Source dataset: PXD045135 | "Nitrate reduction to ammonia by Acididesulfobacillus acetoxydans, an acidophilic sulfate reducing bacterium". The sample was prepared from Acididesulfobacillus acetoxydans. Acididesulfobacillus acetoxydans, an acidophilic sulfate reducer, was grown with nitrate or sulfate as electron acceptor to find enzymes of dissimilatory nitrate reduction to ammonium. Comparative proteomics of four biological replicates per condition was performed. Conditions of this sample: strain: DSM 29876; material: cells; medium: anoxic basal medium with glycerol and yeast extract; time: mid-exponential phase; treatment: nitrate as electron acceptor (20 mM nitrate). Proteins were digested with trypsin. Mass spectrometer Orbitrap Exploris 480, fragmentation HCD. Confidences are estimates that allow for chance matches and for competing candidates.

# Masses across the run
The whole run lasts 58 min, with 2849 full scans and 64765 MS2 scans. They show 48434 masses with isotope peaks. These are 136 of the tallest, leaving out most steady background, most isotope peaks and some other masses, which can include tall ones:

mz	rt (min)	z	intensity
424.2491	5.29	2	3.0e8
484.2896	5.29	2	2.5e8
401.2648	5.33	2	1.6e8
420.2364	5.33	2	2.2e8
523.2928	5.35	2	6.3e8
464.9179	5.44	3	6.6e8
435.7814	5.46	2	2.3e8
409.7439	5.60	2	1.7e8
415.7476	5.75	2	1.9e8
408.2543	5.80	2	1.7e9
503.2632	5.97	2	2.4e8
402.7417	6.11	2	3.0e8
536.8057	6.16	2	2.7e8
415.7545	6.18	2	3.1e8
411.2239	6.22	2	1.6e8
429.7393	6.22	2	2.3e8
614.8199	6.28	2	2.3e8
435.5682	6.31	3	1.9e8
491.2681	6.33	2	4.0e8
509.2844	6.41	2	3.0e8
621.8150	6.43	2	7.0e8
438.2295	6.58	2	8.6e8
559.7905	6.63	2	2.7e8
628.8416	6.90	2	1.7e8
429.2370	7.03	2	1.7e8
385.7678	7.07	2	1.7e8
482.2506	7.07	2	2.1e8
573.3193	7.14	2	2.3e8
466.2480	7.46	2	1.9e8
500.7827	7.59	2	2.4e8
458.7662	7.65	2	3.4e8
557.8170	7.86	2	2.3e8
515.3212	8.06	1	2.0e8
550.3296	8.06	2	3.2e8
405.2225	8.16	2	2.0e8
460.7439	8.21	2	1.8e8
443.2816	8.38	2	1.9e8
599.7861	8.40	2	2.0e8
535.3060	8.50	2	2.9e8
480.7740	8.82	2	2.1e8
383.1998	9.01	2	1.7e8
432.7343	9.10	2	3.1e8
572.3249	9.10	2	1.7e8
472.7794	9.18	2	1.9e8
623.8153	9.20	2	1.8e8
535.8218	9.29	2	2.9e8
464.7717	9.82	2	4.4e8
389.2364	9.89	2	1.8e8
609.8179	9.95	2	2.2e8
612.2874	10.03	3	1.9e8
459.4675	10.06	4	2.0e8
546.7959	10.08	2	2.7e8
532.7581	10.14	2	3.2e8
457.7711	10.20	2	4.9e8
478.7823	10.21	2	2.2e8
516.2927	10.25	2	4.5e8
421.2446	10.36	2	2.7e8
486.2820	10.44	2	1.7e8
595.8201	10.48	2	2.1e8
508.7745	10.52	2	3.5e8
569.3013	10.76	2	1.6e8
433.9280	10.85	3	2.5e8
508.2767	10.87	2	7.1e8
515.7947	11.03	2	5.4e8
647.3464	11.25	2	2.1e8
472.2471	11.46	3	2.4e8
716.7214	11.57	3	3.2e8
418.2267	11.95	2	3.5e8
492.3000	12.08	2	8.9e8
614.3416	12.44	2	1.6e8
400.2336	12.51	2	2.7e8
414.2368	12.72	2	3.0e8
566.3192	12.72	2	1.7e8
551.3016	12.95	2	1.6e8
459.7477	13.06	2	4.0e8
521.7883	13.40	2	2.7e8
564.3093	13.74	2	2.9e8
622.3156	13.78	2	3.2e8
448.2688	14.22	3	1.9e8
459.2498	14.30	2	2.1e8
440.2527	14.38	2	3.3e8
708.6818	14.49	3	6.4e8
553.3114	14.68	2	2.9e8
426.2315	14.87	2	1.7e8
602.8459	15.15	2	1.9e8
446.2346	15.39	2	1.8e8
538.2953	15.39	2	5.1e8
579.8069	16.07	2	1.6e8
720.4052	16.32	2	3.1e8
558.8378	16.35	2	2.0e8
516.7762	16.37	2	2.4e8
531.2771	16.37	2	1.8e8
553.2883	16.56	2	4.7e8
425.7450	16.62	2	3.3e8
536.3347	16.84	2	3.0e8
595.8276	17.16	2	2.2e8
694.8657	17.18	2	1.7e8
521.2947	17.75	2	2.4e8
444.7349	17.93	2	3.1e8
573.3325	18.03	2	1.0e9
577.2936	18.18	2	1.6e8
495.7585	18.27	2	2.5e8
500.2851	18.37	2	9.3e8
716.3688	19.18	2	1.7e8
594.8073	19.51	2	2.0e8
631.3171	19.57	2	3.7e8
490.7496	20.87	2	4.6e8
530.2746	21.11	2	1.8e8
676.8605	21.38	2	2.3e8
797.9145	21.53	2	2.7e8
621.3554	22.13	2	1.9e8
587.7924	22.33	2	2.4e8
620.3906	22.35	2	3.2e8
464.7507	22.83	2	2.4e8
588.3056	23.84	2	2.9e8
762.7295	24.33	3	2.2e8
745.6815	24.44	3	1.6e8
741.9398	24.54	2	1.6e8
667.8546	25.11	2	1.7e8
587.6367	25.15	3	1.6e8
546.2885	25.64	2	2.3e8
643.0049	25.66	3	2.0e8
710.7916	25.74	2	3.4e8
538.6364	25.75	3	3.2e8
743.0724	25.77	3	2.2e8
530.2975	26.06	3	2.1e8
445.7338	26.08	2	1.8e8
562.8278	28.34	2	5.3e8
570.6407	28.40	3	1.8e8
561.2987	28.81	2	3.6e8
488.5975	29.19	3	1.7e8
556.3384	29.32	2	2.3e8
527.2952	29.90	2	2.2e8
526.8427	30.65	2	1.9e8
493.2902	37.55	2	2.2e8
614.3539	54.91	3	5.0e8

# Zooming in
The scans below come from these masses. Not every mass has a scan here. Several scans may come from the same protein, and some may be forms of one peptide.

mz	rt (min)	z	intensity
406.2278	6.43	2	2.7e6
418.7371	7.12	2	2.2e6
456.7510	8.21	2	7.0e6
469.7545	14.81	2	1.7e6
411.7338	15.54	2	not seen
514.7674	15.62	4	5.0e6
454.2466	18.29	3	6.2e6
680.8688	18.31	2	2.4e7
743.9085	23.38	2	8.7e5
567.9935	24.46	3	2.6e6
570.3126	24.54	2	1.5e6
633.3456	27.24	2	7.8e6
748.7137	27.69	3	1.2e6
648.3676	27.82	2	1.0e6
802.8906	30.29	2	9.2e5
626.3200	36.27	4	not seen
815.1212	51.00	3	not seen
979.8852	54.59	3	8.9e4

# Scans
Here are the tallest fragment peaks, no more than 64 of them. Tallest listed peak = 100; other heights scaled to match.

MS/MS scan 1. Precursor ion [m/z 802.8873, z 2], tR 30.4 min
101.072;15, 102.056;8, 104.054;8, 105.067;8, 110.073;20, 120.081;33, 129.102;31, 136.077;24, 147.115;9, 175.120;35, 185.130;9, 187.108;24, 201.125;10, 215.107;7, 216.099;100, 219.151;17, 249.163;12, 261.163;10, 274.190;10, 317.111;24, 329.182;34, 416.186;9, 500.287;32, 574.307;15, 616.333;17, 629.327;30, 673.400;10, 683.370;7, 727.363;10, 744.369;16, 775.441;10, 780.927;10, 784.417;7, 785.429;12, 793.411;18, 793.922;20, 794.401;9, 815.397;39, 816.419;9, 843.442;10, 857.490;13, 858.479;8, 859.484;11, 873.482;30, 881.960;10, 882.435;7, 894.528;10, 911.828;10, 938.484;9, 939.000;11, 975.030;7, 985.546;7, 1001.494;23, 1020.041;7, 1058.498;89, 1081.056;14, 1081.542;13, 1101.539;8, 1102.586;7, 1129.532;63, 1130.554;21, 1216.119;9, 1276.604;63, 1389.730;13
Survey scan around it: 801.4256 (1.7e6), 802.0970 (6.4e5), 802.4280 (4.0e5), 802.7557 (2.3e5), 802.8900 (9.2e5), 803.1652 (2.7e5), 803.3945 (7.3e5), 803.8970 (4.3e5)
Hits:
1. SQIFAGWADEPEVR - 90%
Fragment annotation: 175.12 y1, 274.19 y2, 500.29 y4, 629.33 y5, 815.40 y7, 1058.50 y9, 1129.53 y10, 1276.60 y11, 216.10 b2, 329.18 b3, 261.16 int IF, 101.07 immonium Q, 102.06 immonium E, 120.08 immonium F

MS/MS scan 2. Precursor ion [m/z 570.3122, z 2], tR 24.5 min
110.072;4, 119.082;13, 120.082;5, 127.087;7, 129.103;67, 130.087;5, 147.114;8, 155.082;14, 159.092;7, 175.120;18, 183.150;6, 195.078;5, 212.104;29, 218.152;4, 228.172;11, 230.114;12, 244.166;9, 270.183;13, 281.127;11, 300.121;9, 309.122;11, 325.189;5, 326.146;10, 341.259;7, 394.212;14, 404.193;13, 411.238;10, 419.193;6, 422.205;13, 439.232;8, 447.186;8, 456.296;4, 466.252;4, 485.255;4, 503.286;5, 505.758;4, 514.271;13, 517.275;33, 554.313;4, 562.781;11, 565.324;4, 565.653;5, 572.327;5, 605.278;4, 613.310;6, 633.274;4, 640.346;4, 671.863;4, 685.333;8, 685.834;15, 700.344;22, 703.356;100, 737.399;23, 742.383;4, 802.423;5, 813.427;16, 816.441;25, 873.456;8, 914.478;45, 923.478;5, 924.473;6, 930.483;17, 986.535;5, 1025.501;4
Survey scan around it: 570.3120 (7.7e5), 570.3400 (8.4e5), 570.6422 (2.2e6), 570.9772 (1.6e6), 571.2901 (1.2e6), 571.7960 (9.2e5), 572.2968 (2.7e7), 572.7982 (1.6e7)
Hits:
1. GPLAAYTFTAK - 90%
Fragment annotation: 147.11 y1, 218.15 y2, 155.08 b2, 129.10 y1-H2O, 130.09 y1-NH3, 127.09 a2, 120.08 immonium F

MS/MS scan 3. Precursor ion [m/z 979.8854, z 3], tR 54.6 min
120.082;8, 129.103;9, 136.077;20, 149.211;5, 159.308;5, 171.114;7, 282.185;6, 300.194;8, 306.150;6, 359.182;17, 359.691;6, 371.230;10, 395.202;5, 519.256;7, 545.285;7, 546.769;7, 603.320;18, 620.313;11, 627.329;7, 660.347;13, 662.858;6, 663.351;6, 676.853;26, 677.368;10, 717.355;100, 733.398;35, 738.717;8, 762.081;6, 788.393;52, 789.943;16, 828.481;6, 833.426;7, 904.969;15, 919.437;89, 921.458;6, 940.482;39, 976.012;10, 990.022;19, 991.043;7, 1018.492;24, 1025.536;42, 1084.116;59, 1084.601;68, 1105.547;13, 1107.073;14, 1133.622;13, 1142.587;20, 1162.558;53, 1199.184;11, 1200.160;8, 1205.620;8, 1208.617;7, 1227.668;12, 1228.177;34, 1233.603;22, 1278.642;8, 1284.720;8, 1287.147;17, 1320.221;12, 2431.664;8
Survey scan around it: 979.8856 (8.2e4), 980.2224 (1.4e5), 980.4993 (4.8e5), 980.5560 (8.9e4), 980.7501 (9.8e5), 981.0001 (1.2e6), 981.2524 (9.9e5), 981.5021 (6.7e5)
Hits:
1. SVIALGMVPGGGLFVPFRVPDLPWSGLR - 60%
Fragment annotation: 828.48 y7, 1084.12 y20++, 1133.62 y21++, 1227.67 y23++, 300.19 b3, 371.23 b4, 282.19 b3-H2O, 120.08 immonium F, 1228.18 y23++ M+1
Probably co-isolated: VAKEQGHEVNIFLLDDAVAYAMTGLAGSVMAPTGDTAR/4 at m/z 980.50, with 171.11 b2, 519.26 y5, 717.36 y7, 788.39 y8, 919.44 y9, 1162.56 y12, 1233.60 y13

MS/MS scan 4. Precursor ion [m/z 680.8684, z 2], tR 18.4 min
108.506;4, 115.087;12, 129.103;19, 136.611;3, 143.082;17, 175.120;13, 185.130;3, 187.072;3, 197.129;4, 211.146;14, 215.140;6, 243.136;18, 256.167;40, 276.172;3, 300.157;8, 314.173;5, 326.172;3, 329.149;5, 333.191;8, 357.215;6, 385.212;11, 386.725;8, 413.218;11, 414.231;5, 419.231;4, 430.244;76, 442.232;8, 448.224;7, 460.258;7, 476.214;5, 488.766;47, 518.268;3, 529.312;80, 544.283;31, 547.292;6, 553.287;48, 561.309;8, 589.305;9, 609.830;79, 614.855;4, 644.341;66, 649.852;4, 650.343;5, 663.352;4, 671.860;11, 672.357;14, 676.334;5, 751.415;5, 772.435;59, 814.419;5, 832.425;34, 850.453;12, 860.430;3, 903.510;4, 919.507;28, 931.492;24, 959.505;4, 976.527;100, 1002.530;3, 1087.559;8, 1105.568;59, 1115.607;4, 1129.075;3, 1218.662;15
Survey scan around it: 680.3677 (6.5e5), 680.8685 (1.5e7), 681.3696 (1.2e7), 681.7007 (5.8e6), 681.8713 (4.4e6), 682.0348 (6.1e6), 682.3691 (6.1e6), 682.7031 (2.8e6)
Hits:
1. AALEGFKDVPGTR - 99%
Fragment annotation: 175.12 y1, 333.19 y3, 430.24 y4, 529.31 y5, 644.34 y6, 772.44 y7, 386.73 y7++, 919.51 y8, 460.26 y8++, 976.53 y9, 488.77 y9++, 1105.57 y10, 553.29 y10++, 1218.66 y11, 609.83 y11++, 143.08 b2, 256.17 b3, 385.21 b4, 442.23 b5, 589.31 b6, 832.43 b8, 931.49 b9, 413.22 y4-NH3, 959.51 y9-NH3, 1087.56 y10-H2O, 544.28 y10-H2O++, 814.42 b8-H2O, 115.09 a2, 357.22 a4, 561.31 a6, 671.86 p-H2O++, 672.36 p-NH3++, 185.13 int AL, 187.07 int EG, 197.13 int VP, 215.14 int LE-CO, 243.14 int LE, 276.17 int FK, 300.16 int LEG, 314.17 int ALE, 448.22 int GFKD

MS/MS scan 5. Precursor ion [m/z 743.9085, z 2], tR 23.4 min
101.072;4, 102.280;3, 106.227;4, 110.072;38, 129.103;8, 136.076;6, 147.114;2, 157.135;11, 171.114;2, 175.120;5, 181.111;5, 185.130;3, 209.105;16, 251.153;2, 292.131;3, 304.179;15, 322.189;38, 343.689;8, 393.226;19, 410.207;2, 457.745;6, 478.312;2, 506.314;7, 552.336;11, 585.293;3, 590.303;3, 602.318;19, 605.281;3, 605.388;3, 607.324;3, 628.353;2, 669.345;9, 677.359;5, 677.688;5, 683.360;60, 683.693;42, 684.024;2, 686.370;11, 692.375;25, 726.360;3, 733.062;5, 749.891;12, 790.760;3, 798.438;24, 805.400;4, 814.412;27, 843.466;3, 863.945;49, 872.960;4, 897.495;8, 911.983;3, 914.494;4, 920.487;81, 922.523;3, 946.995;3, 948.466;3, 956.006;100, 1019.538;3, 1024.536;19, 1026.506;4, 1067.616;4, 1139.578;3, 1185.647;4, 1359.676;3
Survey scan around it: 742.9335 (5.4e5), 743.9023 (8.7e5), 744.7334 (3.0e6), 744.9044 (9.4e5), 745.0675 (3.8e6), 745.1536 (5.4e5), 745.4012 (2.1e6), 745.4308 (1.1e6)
Hits:
1. AGYQGLVPVPAGETK - 90%
Fragment annotation: 147.11 y1, 602.32 y6, 798.44 y8, 1067.62 y11, 292.13 b3, 590.30 b6, 129.10 y1-H2O, 585.29 y6-NH3, 101.07 a2, 136.08 immonium Y
Probably co-isolated: AIHALVEDQVLEVEPGRNSR/3 at m/z 744.73, with 175.12 y1, 185.13 b2, 322.19 b3, 393.23 b4, 506.31 b5, 686.37 y6

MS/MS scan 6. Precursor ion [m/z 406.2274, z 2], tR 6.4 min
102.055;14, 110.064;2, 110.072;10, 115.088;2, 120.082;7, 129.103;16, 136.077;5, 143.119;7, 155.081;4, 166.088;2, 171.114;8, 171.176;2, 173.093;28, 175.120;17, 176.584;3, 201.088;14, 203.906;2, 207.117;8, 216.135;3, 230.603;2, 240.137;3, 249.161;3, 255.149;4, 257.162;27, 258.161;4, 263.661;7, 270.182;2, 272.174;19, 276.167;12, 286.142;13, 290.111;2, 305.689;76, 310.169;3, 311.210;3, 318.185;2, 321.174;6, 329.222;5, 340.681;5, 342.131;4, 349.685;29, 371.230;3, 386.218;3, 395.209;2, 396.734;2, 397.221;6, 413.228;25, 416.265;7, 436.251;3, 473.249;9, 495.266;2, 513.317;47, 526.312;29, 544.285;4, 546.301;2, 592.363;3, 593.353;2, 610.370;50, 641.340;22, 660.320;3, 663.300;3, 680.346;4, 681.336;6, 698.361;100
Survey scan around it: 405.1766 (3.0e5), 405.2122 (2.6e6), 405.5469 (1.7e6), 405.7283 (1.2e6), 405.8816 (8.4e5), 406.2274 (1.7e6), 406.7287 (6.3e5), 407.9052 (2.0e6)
Hits:
1. LGDIHTR - 75%
2. IGDLHTR - 20%
I/L variants: identical fragment masses.
Fragment annotation, taking the likeliest candidate: 175.12 y1, 276.17 y2, 413.23 y3, 526.31 y4, 263.66 y4++, 641.34 y5, 321.17 y5++, 698.36 y6, 349.69 y6++, 171.11 b2, 286.14 b3, 258.16 y2-H2O, 255.15 y4-NH3++, 680.35 y6-H2O, 681.34 y6-NH3, 340.68 y6-H2O++, 310.17 b6-H2O++, 143.12 a2, 397.22 p-H2O++, 110.07 immonium H

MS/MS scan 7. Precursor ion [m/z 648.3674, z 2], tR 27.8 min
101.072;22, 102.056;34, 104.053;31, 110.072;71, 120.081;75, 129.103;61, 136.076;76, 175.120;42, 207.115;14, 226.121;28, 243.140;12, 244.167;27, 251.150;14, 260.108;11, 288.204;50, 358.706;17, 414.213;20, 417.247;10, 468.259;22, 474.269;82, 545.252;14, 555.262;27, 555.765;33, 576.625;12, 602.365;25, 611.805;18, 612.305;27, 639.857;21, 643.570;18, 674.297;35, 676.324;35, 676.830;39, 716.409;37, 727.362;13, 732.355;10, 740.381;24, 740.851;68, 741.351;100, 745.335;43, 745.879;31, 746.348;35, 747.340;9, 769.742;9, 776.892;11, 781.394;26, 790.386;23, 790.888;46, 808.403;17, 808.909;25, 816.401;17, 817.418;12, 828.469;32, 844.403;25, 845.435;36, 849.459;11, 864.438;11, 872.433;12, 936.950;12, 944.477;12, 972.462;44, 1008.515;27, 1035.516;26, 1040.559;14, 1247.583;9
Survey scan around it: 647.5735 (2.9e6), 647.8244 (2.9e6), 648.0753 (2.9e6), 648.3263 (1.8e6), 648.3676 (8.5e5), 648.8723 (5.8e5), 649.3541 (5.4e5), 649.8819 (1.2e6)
Hits:
1. RVPDLPWSGLR - 50%
2. GKIFGGRYEIR - 10%
Another sequence also explains some of the peaks.
Fragment annotation, taking the likeliest candidate: 175.12 y1, 288.20 y2, 828.47 y7, 1040.56 y9, 468.26 b4, 639.86 p-NH3++

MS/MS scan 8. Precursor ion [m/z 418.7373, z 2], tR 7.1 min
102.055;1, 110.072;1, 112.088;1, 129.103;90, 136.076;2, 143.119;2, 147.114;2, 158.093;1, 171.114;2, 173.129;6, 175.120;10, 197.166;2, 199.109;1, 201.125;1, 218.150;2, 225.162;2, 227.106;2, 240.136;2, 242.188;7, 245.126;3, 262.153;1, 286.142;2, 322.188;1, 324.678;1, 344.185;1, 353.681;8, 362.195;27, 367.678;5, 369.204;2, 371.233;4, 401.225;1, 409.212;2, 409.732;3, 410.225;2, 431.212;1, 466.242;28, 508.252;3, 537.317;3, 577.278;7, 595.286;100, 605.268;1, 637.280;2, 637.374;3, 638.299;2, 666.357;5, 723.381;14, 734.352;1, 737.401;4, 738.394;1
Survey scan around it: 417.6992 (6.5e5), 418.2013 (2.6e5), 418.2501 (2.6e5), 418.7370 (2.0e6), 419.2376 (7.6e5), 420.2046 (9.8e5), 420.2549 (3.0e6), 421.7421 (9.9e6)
Hits:
1. LKEGFSR - 99%
Fragment annotation: 175.12 y1, 262.15 y2, 466.24 y4, 595.29 y5, 723.38 y6, 362.20 y6++, 242.19 b2, 371.23 b3, 158.09 y1-NH3, 245.13 y2-NH3, 577.28 y5-H2O, 353.68 y6-NH3++, 225.16 b2-NH3, 409.73 p-H2O++, 410.23 p-NH3++, 102.06 immonium E, 112.09 immonium R-NH3

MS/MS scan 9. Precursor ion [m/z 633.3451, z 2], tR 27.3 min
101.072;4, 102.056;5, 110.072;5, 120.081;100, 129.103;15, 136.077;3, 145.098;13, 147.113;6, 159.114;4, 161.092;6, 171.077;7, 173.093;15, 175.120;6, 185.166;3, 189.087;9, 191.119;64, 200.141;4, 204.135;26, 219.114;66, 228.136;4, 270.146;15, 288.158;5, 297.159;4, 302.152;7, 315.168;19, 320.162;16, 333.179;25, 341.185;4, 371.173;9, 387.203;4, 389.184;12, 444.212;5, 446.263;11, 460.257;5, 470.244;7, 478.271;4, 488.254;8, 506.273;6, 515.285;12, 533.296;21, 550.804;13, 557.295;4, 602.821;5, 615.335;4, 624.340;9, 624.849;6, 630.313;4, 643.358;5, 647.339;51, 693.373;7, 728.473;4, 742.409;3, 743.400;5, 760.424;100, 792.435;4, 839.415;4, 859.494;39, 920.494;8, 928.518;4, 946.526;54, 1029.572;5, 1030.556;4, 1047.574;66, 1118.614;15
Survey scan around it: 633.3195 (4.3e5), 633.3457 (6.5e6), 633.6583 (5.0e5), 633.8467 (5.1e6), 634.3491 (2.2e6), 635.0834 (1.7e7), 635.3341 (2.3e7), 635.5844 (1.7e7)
Hits:
1. FATSVLNSIEGK - 99%
Fragment annotation: 147.11 y1, 204.14 y2, 333.18 y3, 446.26 y4, 533.30 y5, 647.34 y6, 760.42 y7, 859.49 y8, 946.53 y9, 1047.57 y10, 1118.61 y11, 219.11 b2, 320.16 b3, 129.10 y1-H2O, 315.17 y3-H2O, 515.29 y5-H2O, 630.31 y6-NH3, 742.41 y7-H2O, 743.40 y7-NH3, 928.52 y9-H2O, 1029.57 y10-H2O, 1030.56 y10-NH3, 550.80 y11-H2O++, 302.15 b3-H2O, 389.18 b4-H2O, 488.25 b5-H2O, 191.12 a2, 624.34 p-H2O++, 145.10 int AT-CO, 161.09 int TS-CO, 171.08 int TS-H2O, 173.09 int AT, 189.09 int TS, 200.14 int LN-CO, 228.14 int LN, 270.15 int TSV-H2O, 288.16 int TSV, 444.21 int NSIE, 102.06 immonium E, 120.08 immonium F

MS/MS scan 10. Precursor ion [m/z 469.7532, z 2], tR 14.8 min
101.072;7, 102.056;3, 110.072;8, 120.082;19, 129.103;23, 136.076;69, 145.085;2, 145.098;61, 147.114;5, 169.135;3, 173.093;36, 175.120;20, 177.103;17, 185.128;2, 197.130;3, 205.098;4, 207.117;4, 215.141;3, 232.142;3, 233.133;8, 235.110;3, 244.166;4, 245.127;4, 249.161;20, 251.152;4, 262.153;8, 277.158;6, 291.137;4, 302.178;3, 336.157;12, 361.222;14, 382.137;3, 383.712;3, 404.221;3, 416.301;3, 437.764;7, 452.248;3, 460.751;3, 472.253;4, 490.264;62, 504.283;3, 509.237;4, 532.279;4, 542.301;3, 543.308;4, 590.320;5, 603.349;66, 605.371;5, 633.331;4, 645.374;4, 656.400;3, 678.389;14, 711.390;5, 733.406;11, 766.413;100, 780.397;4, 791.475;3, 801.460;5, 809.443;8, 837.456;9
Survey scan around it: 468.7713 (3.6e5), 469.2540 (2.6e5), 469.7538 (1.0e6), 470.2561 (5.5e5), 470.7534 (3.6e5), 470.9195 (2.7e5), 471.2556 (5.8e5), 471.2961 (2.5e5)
Hits:
1. TAYLEVSR - 99%
Fragment annotation: 175.12 y1, 262.15 y2, 361.22 y3, 490.26 y4, 603.35 y5, 302.18 y5++, 766.41 y6, 383.71 y6++, 837.46 y7, 173.09 b2, 336.16 b3, 245.13 y2-NH3, 472.25 y4-H2O, 145.10 a2, 460.75 p-H2O++, 235.11 int AY, 249.16 int YL-CO, 277.16 int YL, 102.06 immonium E, 136.08 immonium Y

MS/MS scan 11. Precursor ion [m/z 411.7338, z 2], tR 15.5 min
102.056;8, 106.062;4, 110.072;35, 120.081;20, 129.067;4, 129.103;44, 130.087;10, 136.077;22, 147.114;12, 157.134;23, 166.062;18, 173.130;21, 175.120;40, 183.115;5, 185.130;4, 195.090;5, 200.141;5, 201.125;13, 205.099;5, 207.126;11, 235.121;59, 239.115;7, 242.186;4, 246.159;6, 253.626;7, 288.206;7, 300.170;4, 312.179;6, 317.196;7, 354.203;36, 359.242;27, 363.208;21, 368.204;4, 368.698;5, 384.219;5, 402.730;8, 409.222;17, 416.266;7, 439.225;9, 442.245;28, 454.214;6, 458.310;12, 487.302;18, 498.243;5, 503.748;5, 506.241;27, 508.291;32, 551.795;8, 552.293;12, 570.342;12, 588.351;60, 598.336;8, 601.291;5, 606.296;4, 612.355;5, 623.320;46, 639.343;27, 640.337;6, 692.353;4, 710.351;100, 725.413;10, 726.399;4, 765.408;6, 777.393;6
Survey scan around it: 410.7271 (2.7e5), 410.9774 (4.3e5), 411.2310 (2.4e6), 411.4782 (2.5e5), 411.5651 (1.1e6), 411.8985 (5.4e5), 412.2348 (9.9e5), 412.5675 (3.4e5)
Hits:
1. PHTAVAAR - 99%
Fragment annotation: 175.12 y1, 246.16 y2, 317.20 y3, 416.27 y4, 487.30 y5, 588.35 y6, 725.41 y7, 363.21 y7++, 235.12 b2, 300.17 y3-NH3, 570.34 y6-H2O, 354.20 y7-H2O++, 207.13 a2, 402.73 p-H2O++, 409.22 int HTAV, 110.07 immonium H

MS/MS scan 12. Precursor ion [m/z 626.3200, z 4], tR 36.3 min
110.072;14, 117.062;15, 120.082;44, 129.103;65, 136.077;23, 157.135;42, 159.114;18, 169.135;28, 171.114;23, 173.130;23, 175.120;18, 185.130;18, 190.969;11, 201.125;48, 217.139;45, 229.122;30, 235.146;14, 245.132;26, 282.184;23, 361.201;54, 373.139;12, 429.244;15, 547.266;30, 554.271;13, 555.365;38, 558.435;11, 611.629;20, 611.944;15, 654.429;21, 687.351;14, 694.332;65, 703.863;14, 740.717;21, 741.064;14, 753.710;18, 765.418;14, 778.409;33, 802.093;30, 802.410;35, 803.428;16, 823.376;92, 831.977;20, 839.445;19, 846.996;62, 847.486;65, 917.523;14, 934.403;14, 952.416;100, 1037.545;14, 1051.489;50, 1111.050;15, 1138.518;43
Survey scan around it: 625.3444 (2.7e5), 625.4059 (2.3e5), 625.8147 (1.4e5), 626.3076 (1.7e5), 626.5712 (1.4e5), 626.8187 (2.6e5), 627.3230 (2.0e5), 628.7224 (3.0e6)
Hits: no peptide assigned
Some peaks fit a peptide that may have been co-isolated: LSVEEFADWR/2 at m/z 626.31, with 175.12 y1, 201.13 b2, 361.20 y2, 547.27 y4, 694.33 y5, 823.38 y6, 952.42 y7, 1051.49 y8, 1138.52 y9

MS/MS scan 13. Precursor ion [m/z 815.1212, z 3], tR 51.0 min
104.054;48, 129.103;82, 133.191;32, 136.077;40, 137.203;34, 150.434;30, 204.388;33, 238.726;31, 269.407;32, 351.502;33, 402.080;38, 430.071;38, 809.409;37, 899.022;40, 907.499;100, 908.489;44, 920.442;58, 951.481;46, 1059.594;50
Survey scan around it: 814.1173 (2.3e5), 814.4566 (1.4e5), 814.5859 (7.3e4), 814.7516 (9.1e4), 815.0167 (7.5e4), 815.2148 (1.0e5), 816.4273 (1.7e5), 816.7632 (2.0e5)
Hits: unidentified

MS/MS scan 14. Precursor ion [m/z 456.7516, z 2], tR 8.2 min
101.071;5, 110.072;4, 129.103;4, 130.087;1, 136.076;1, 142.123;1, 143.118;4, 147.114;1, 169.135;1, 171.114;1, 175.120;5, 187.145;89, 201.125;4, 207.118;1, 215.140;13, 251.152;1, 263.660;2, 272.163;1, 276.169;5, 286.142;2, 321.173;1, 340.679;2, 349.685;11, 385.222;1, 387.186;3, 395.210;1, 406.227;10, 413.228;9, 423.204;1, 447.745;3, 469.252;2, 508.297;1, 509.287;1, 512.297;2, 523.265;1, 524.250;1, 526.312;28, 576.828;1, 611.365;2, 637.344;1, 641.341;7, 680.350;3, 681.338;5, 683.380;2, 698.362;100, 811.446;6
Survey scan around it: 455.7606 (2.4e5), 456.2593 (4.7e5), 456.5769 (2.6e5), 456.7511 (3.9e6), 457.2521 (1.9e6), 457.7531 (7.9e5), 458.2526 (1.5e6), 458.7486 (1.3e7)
Hits:
1. TLGDIHTR - 99%
Fragment annotation: 175.12 y1, 276.17 y2, 413.23 y3, 526.31 y4, 263.66 y4++, 641.34 y5, 321.17 y5++, 698.36 y6, 349.69 y6++, 811.45 y7, 406.23 y7++, 215.14 b2, 272.16 b3, 387.19 b4, 508.30 y4-H2O, 509.29 y4-NH3, 680.35 y6-H2O, 681.34 y6-NH3, 340.68 y6-H2O++, 187.15 a2, 447.75 p-H2O++, 143.12 int LG-CO, 171.11 int LG, 251.15 int IH, 286.14 int LGD, 423.20 int GDIH, 110.07 immonium H

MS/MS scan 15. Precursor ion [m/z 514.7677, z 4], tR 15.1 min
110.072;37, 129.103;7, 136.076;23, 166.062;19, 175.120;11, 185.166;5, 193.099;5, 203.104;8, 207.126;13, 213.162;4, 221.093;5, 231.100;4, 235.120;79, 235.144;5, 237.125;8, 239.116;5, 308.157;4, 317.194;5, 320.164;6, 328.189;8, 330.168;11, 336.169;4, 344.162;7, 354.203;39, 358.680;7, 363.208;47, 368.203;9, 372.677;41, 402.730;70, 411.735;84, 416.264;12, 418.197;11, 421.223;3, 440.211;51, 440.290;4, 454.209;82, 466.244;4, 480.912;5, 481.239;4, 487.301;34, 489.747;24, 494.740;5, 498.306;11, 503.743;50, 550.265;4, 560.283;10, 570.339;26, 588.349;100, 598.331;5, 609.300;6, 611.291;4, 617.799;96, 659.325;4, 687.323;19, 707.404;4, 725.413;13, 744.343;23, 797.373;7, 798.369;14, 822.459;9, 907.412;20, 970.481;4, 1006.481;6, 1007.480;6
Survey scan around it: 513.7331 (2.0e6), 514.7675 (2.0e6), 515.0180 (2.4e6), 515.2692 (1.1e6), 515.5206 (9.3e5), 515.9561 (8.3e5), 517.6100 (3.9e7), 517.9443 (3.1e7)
Relative to scan 11, the neutral mass is about 1233.59 Da heavier. The peaks in common include that scan's y1, y3, y4, y5, y6, y7 and y7++.
Hits:
1. TYREHGYVLDPHTAVAAR - 99%
Fragment annotation: 175.12 y1, 317.19 y3, 416.26 y4, 487.30 y5, 588.35 y6, 725.41 y7, 363.21 y7++, 822.46 y8, 411.74 y8++, 421.22 b3, 550.27 b4, 687.32 b5, 344.16 b5++, 744.34 b6, 372.68 b6++, 907.41 b7, 454.21 b7++, 1006.48 b8, 503.74 b8++, 560.28 b9++, 617.80 b10++, 570.34 y6-H2O, 707.40 y7-H2O, 354.20 y7-H2O++, 402.73 y8-H2O++, 494.74 b8-H2O++, 237.13 a2, 659.33 a5, 185.17 int VL-CO, 193.10 int GY-CO, 207.13 int PH-CO, 213.16 int VL, 221.09 int GY, 235.12 int PH, 239.12 int HT, 320.16 int GYV, 328.19 int VLD, 336.17 int PHT, 110.07 immonium H, 136.08 immonium Y, 1007.48 b8 M+1

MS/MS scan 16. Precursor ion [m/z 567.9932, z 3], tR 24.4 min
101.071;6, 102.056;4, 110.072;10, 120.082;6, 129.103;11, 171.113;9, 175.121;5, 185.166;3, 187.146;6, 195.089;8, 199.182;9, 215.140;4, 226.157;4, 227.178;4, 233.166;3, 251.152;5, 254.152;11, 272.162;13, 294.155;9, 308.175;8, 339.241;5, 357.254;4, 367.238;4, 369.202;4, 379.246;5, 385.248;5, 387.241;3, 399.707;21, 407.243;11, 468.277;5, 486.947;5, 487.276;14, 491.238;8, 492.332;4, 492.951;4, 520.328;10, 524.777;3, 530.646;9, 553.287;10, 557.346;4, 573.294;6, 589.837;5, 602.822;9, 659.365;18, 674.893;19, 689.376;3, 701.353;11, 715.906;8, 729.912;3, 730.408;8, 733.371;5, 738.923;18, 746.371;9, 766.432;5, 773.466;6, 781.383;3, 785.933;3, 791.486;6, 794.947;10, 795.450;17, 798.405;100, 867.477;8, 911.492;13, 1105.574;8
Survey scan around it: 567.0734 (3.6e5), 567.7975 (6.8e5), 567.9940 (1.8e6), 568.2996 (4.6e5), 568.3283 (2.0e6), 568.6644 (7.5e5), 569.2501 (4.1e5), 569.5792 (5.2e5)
Hits:
1. LGTLLVGHLPGAGFHGR - 99%
Fragment annotation: 175.12 y1, 369.20 y3, 573.29 y5, 701.35 y7, 798.41 y8, 399.71 y8++, 911.49 y9, 524.78 y10++, 1105.57 y11, 553.29 y11++, 602.82 y12++, 659.37 y13++, 715.91 y14++, 766.43 y15++, 794.95 y16++, 171.11 b2, 272.16 b3, 385.25 b4, 791.49 b8, 781.38 y8-NH3, 785.93 y16-H2O++, 254.15 b3-H2O, 367.24 b4-H2O, 773.47 b8-H2O, 387.24 b8-H2O++, 357.25 a4, 187.15 int TL-CO, 195.09 int GH, 199.18 int LL-CO, 215.14 int TL, 227.18 int LL, 251.15 int HL, 294.16 int VGH, 308.18 int GHL, 407.24 int LVGH, 110.07 immonium H, 120.08 immonium F, 795.45 y16++ M+1

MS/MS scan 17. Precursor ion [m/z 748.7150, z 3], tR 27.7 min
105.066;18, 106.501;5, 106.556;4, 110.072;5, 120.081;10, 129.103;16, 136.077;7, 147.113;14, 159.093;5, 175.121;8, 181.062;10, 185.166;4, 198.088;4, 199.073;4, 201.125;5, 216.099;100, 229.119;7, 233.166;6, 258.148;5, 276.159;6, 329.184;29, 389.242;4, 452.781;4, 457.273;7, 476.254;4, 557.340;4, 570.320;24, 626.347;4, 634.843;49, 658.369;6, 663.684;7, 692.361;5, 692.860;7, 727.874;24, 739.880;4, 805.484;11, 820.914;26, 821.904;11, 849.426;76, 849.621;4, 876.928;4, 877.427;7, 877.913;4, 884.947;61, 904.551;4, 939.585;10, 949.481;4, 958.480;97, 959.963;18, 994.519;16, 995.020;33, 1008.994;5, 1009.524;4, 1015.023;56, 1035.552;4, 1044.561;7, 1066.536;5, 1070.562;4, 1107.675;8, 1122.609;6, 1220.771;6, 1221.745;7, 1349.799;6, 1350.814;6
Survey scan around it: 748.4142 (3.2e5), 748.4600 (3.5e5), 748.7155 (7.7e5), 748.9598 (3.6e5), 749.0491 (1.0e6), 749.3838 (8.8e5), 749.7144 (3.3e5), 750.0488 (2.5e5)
Relative to scan 1, the neutral mass is about 639.36 Da heavier. Recurring here: that scan's b2, b3 and y1.
Hits:
1. SQIFAGWADEPEVRNQIQR - 99%
Fragment annotation: 175.12 y1, 658.37 y5, 457.27 y7++, 570.32 y9++, 634.84 y10++, 692.36 y11++, 727.87 y12++, 820.91 y13++, 849.43 y14++, 884.95 y15++, 958.48 y16++, 1015.02 y17++, 216.10 b2, 329.18 b3, 476.25 b4, 1122.61 y9-NH3, 949.48 y16-H2O++, 198.09 b2-H2O, 199.07 b2-NH3, 201.13 int EV-CO, 229.12 int EV, 120.08 immonium F, 159.09 immonium W, 692.86 y11++ M+1
Probably co-isolated: IVNIRPVFPALEK/2 at m/z 748.46, with 147.11 y1, 276.16 y2, 389.24 y3, 939.59 b8, 1107.68 b10, 1349.80 b12

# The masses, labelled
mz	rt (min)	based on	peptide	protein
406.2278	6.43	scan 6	LGDIHTR (I or L uncertain)	Spore germination YpeB (A0A8S0WE16)
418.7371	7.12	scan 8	LKEGFSR	Alanine racemase (A0A8S0WL09)
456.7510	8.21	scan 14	TLGDIHTR	Spore germination YpeB (A0A8S0WE16)
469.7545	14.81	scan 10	TAYLEVSR	Spore germination YpeB (A0A8S0WE16)
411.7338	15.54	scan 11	PHTAVAAR	Threonine synthase (A0A8S0WN63)
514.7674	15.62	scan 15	TYREHGYVLDPHTAVAAR	Threonine synthase (A0A8S0WN63)
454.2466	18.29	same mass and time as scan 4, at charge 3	AALEGFKDVPGTR	Threonine synthase (A0A8S0WN63)
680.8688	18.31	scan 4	AALEGFKDVPGTR	Threonine synthase (A0A8S0WN63)
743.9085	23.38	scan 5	AGYQGLVPVPAGETK	Spore germination YpeB (A0A8S0WE16)
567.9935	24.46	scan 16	LGTLLVGHLPGAGFHGR	Alanine racemase (A0A8S0WL09)
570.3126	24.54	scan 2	GPLAAYTFTAK	Spore germination YpeB (A0A8S0WE16)
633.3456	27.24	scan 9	FATSVLNSIEGK	Threonine synthase (A0A8S0WN63)
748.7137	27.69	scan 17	SQIFAGWADEPEVRNQIQR	Threonine synthase (A0A8S0WN63)
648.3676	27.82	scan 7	RVPDLPWSGLR (uncertain)	Threonine synthase (A0A8S0WN63), if the peptide is right
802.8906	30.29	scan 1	SQIFAGWADEPEVR	Threonine synthase (A0A8S0WN63)
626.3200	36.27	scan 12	unlabelled	-
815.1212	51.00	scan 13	unlabelled	-
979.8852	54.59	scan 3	SVIALGMVPGGGLFVPFRVPDLPWSGLR (uncertain)	Threonine synthase (A0A8S0WN63), if the peptide is right

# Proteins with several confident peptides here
- Scans 1, 4, 9, 11, 15 and 17: 6 peptides of Threonine synthase (DEACI_1402, A0A8S0WN63). These scans cover residues 144-156, 364-400 and 426-437 of its 491 residues. Scans 3 and 7 may belong here too.
- Scans 2, 5, 6, 10 and 14: 5 peptides of Spore germination YpeB (DEACI_0389, A0A8S0WE16). These scans cover residues 134-141 and 252-285 of its 459 residues.
- Scans 8 and 16: 2 peptides of Alanine racemase (DEACI_0381, A0A8S0WL09). These scans cover residues 222-238 and 385-391 of its 414 residues.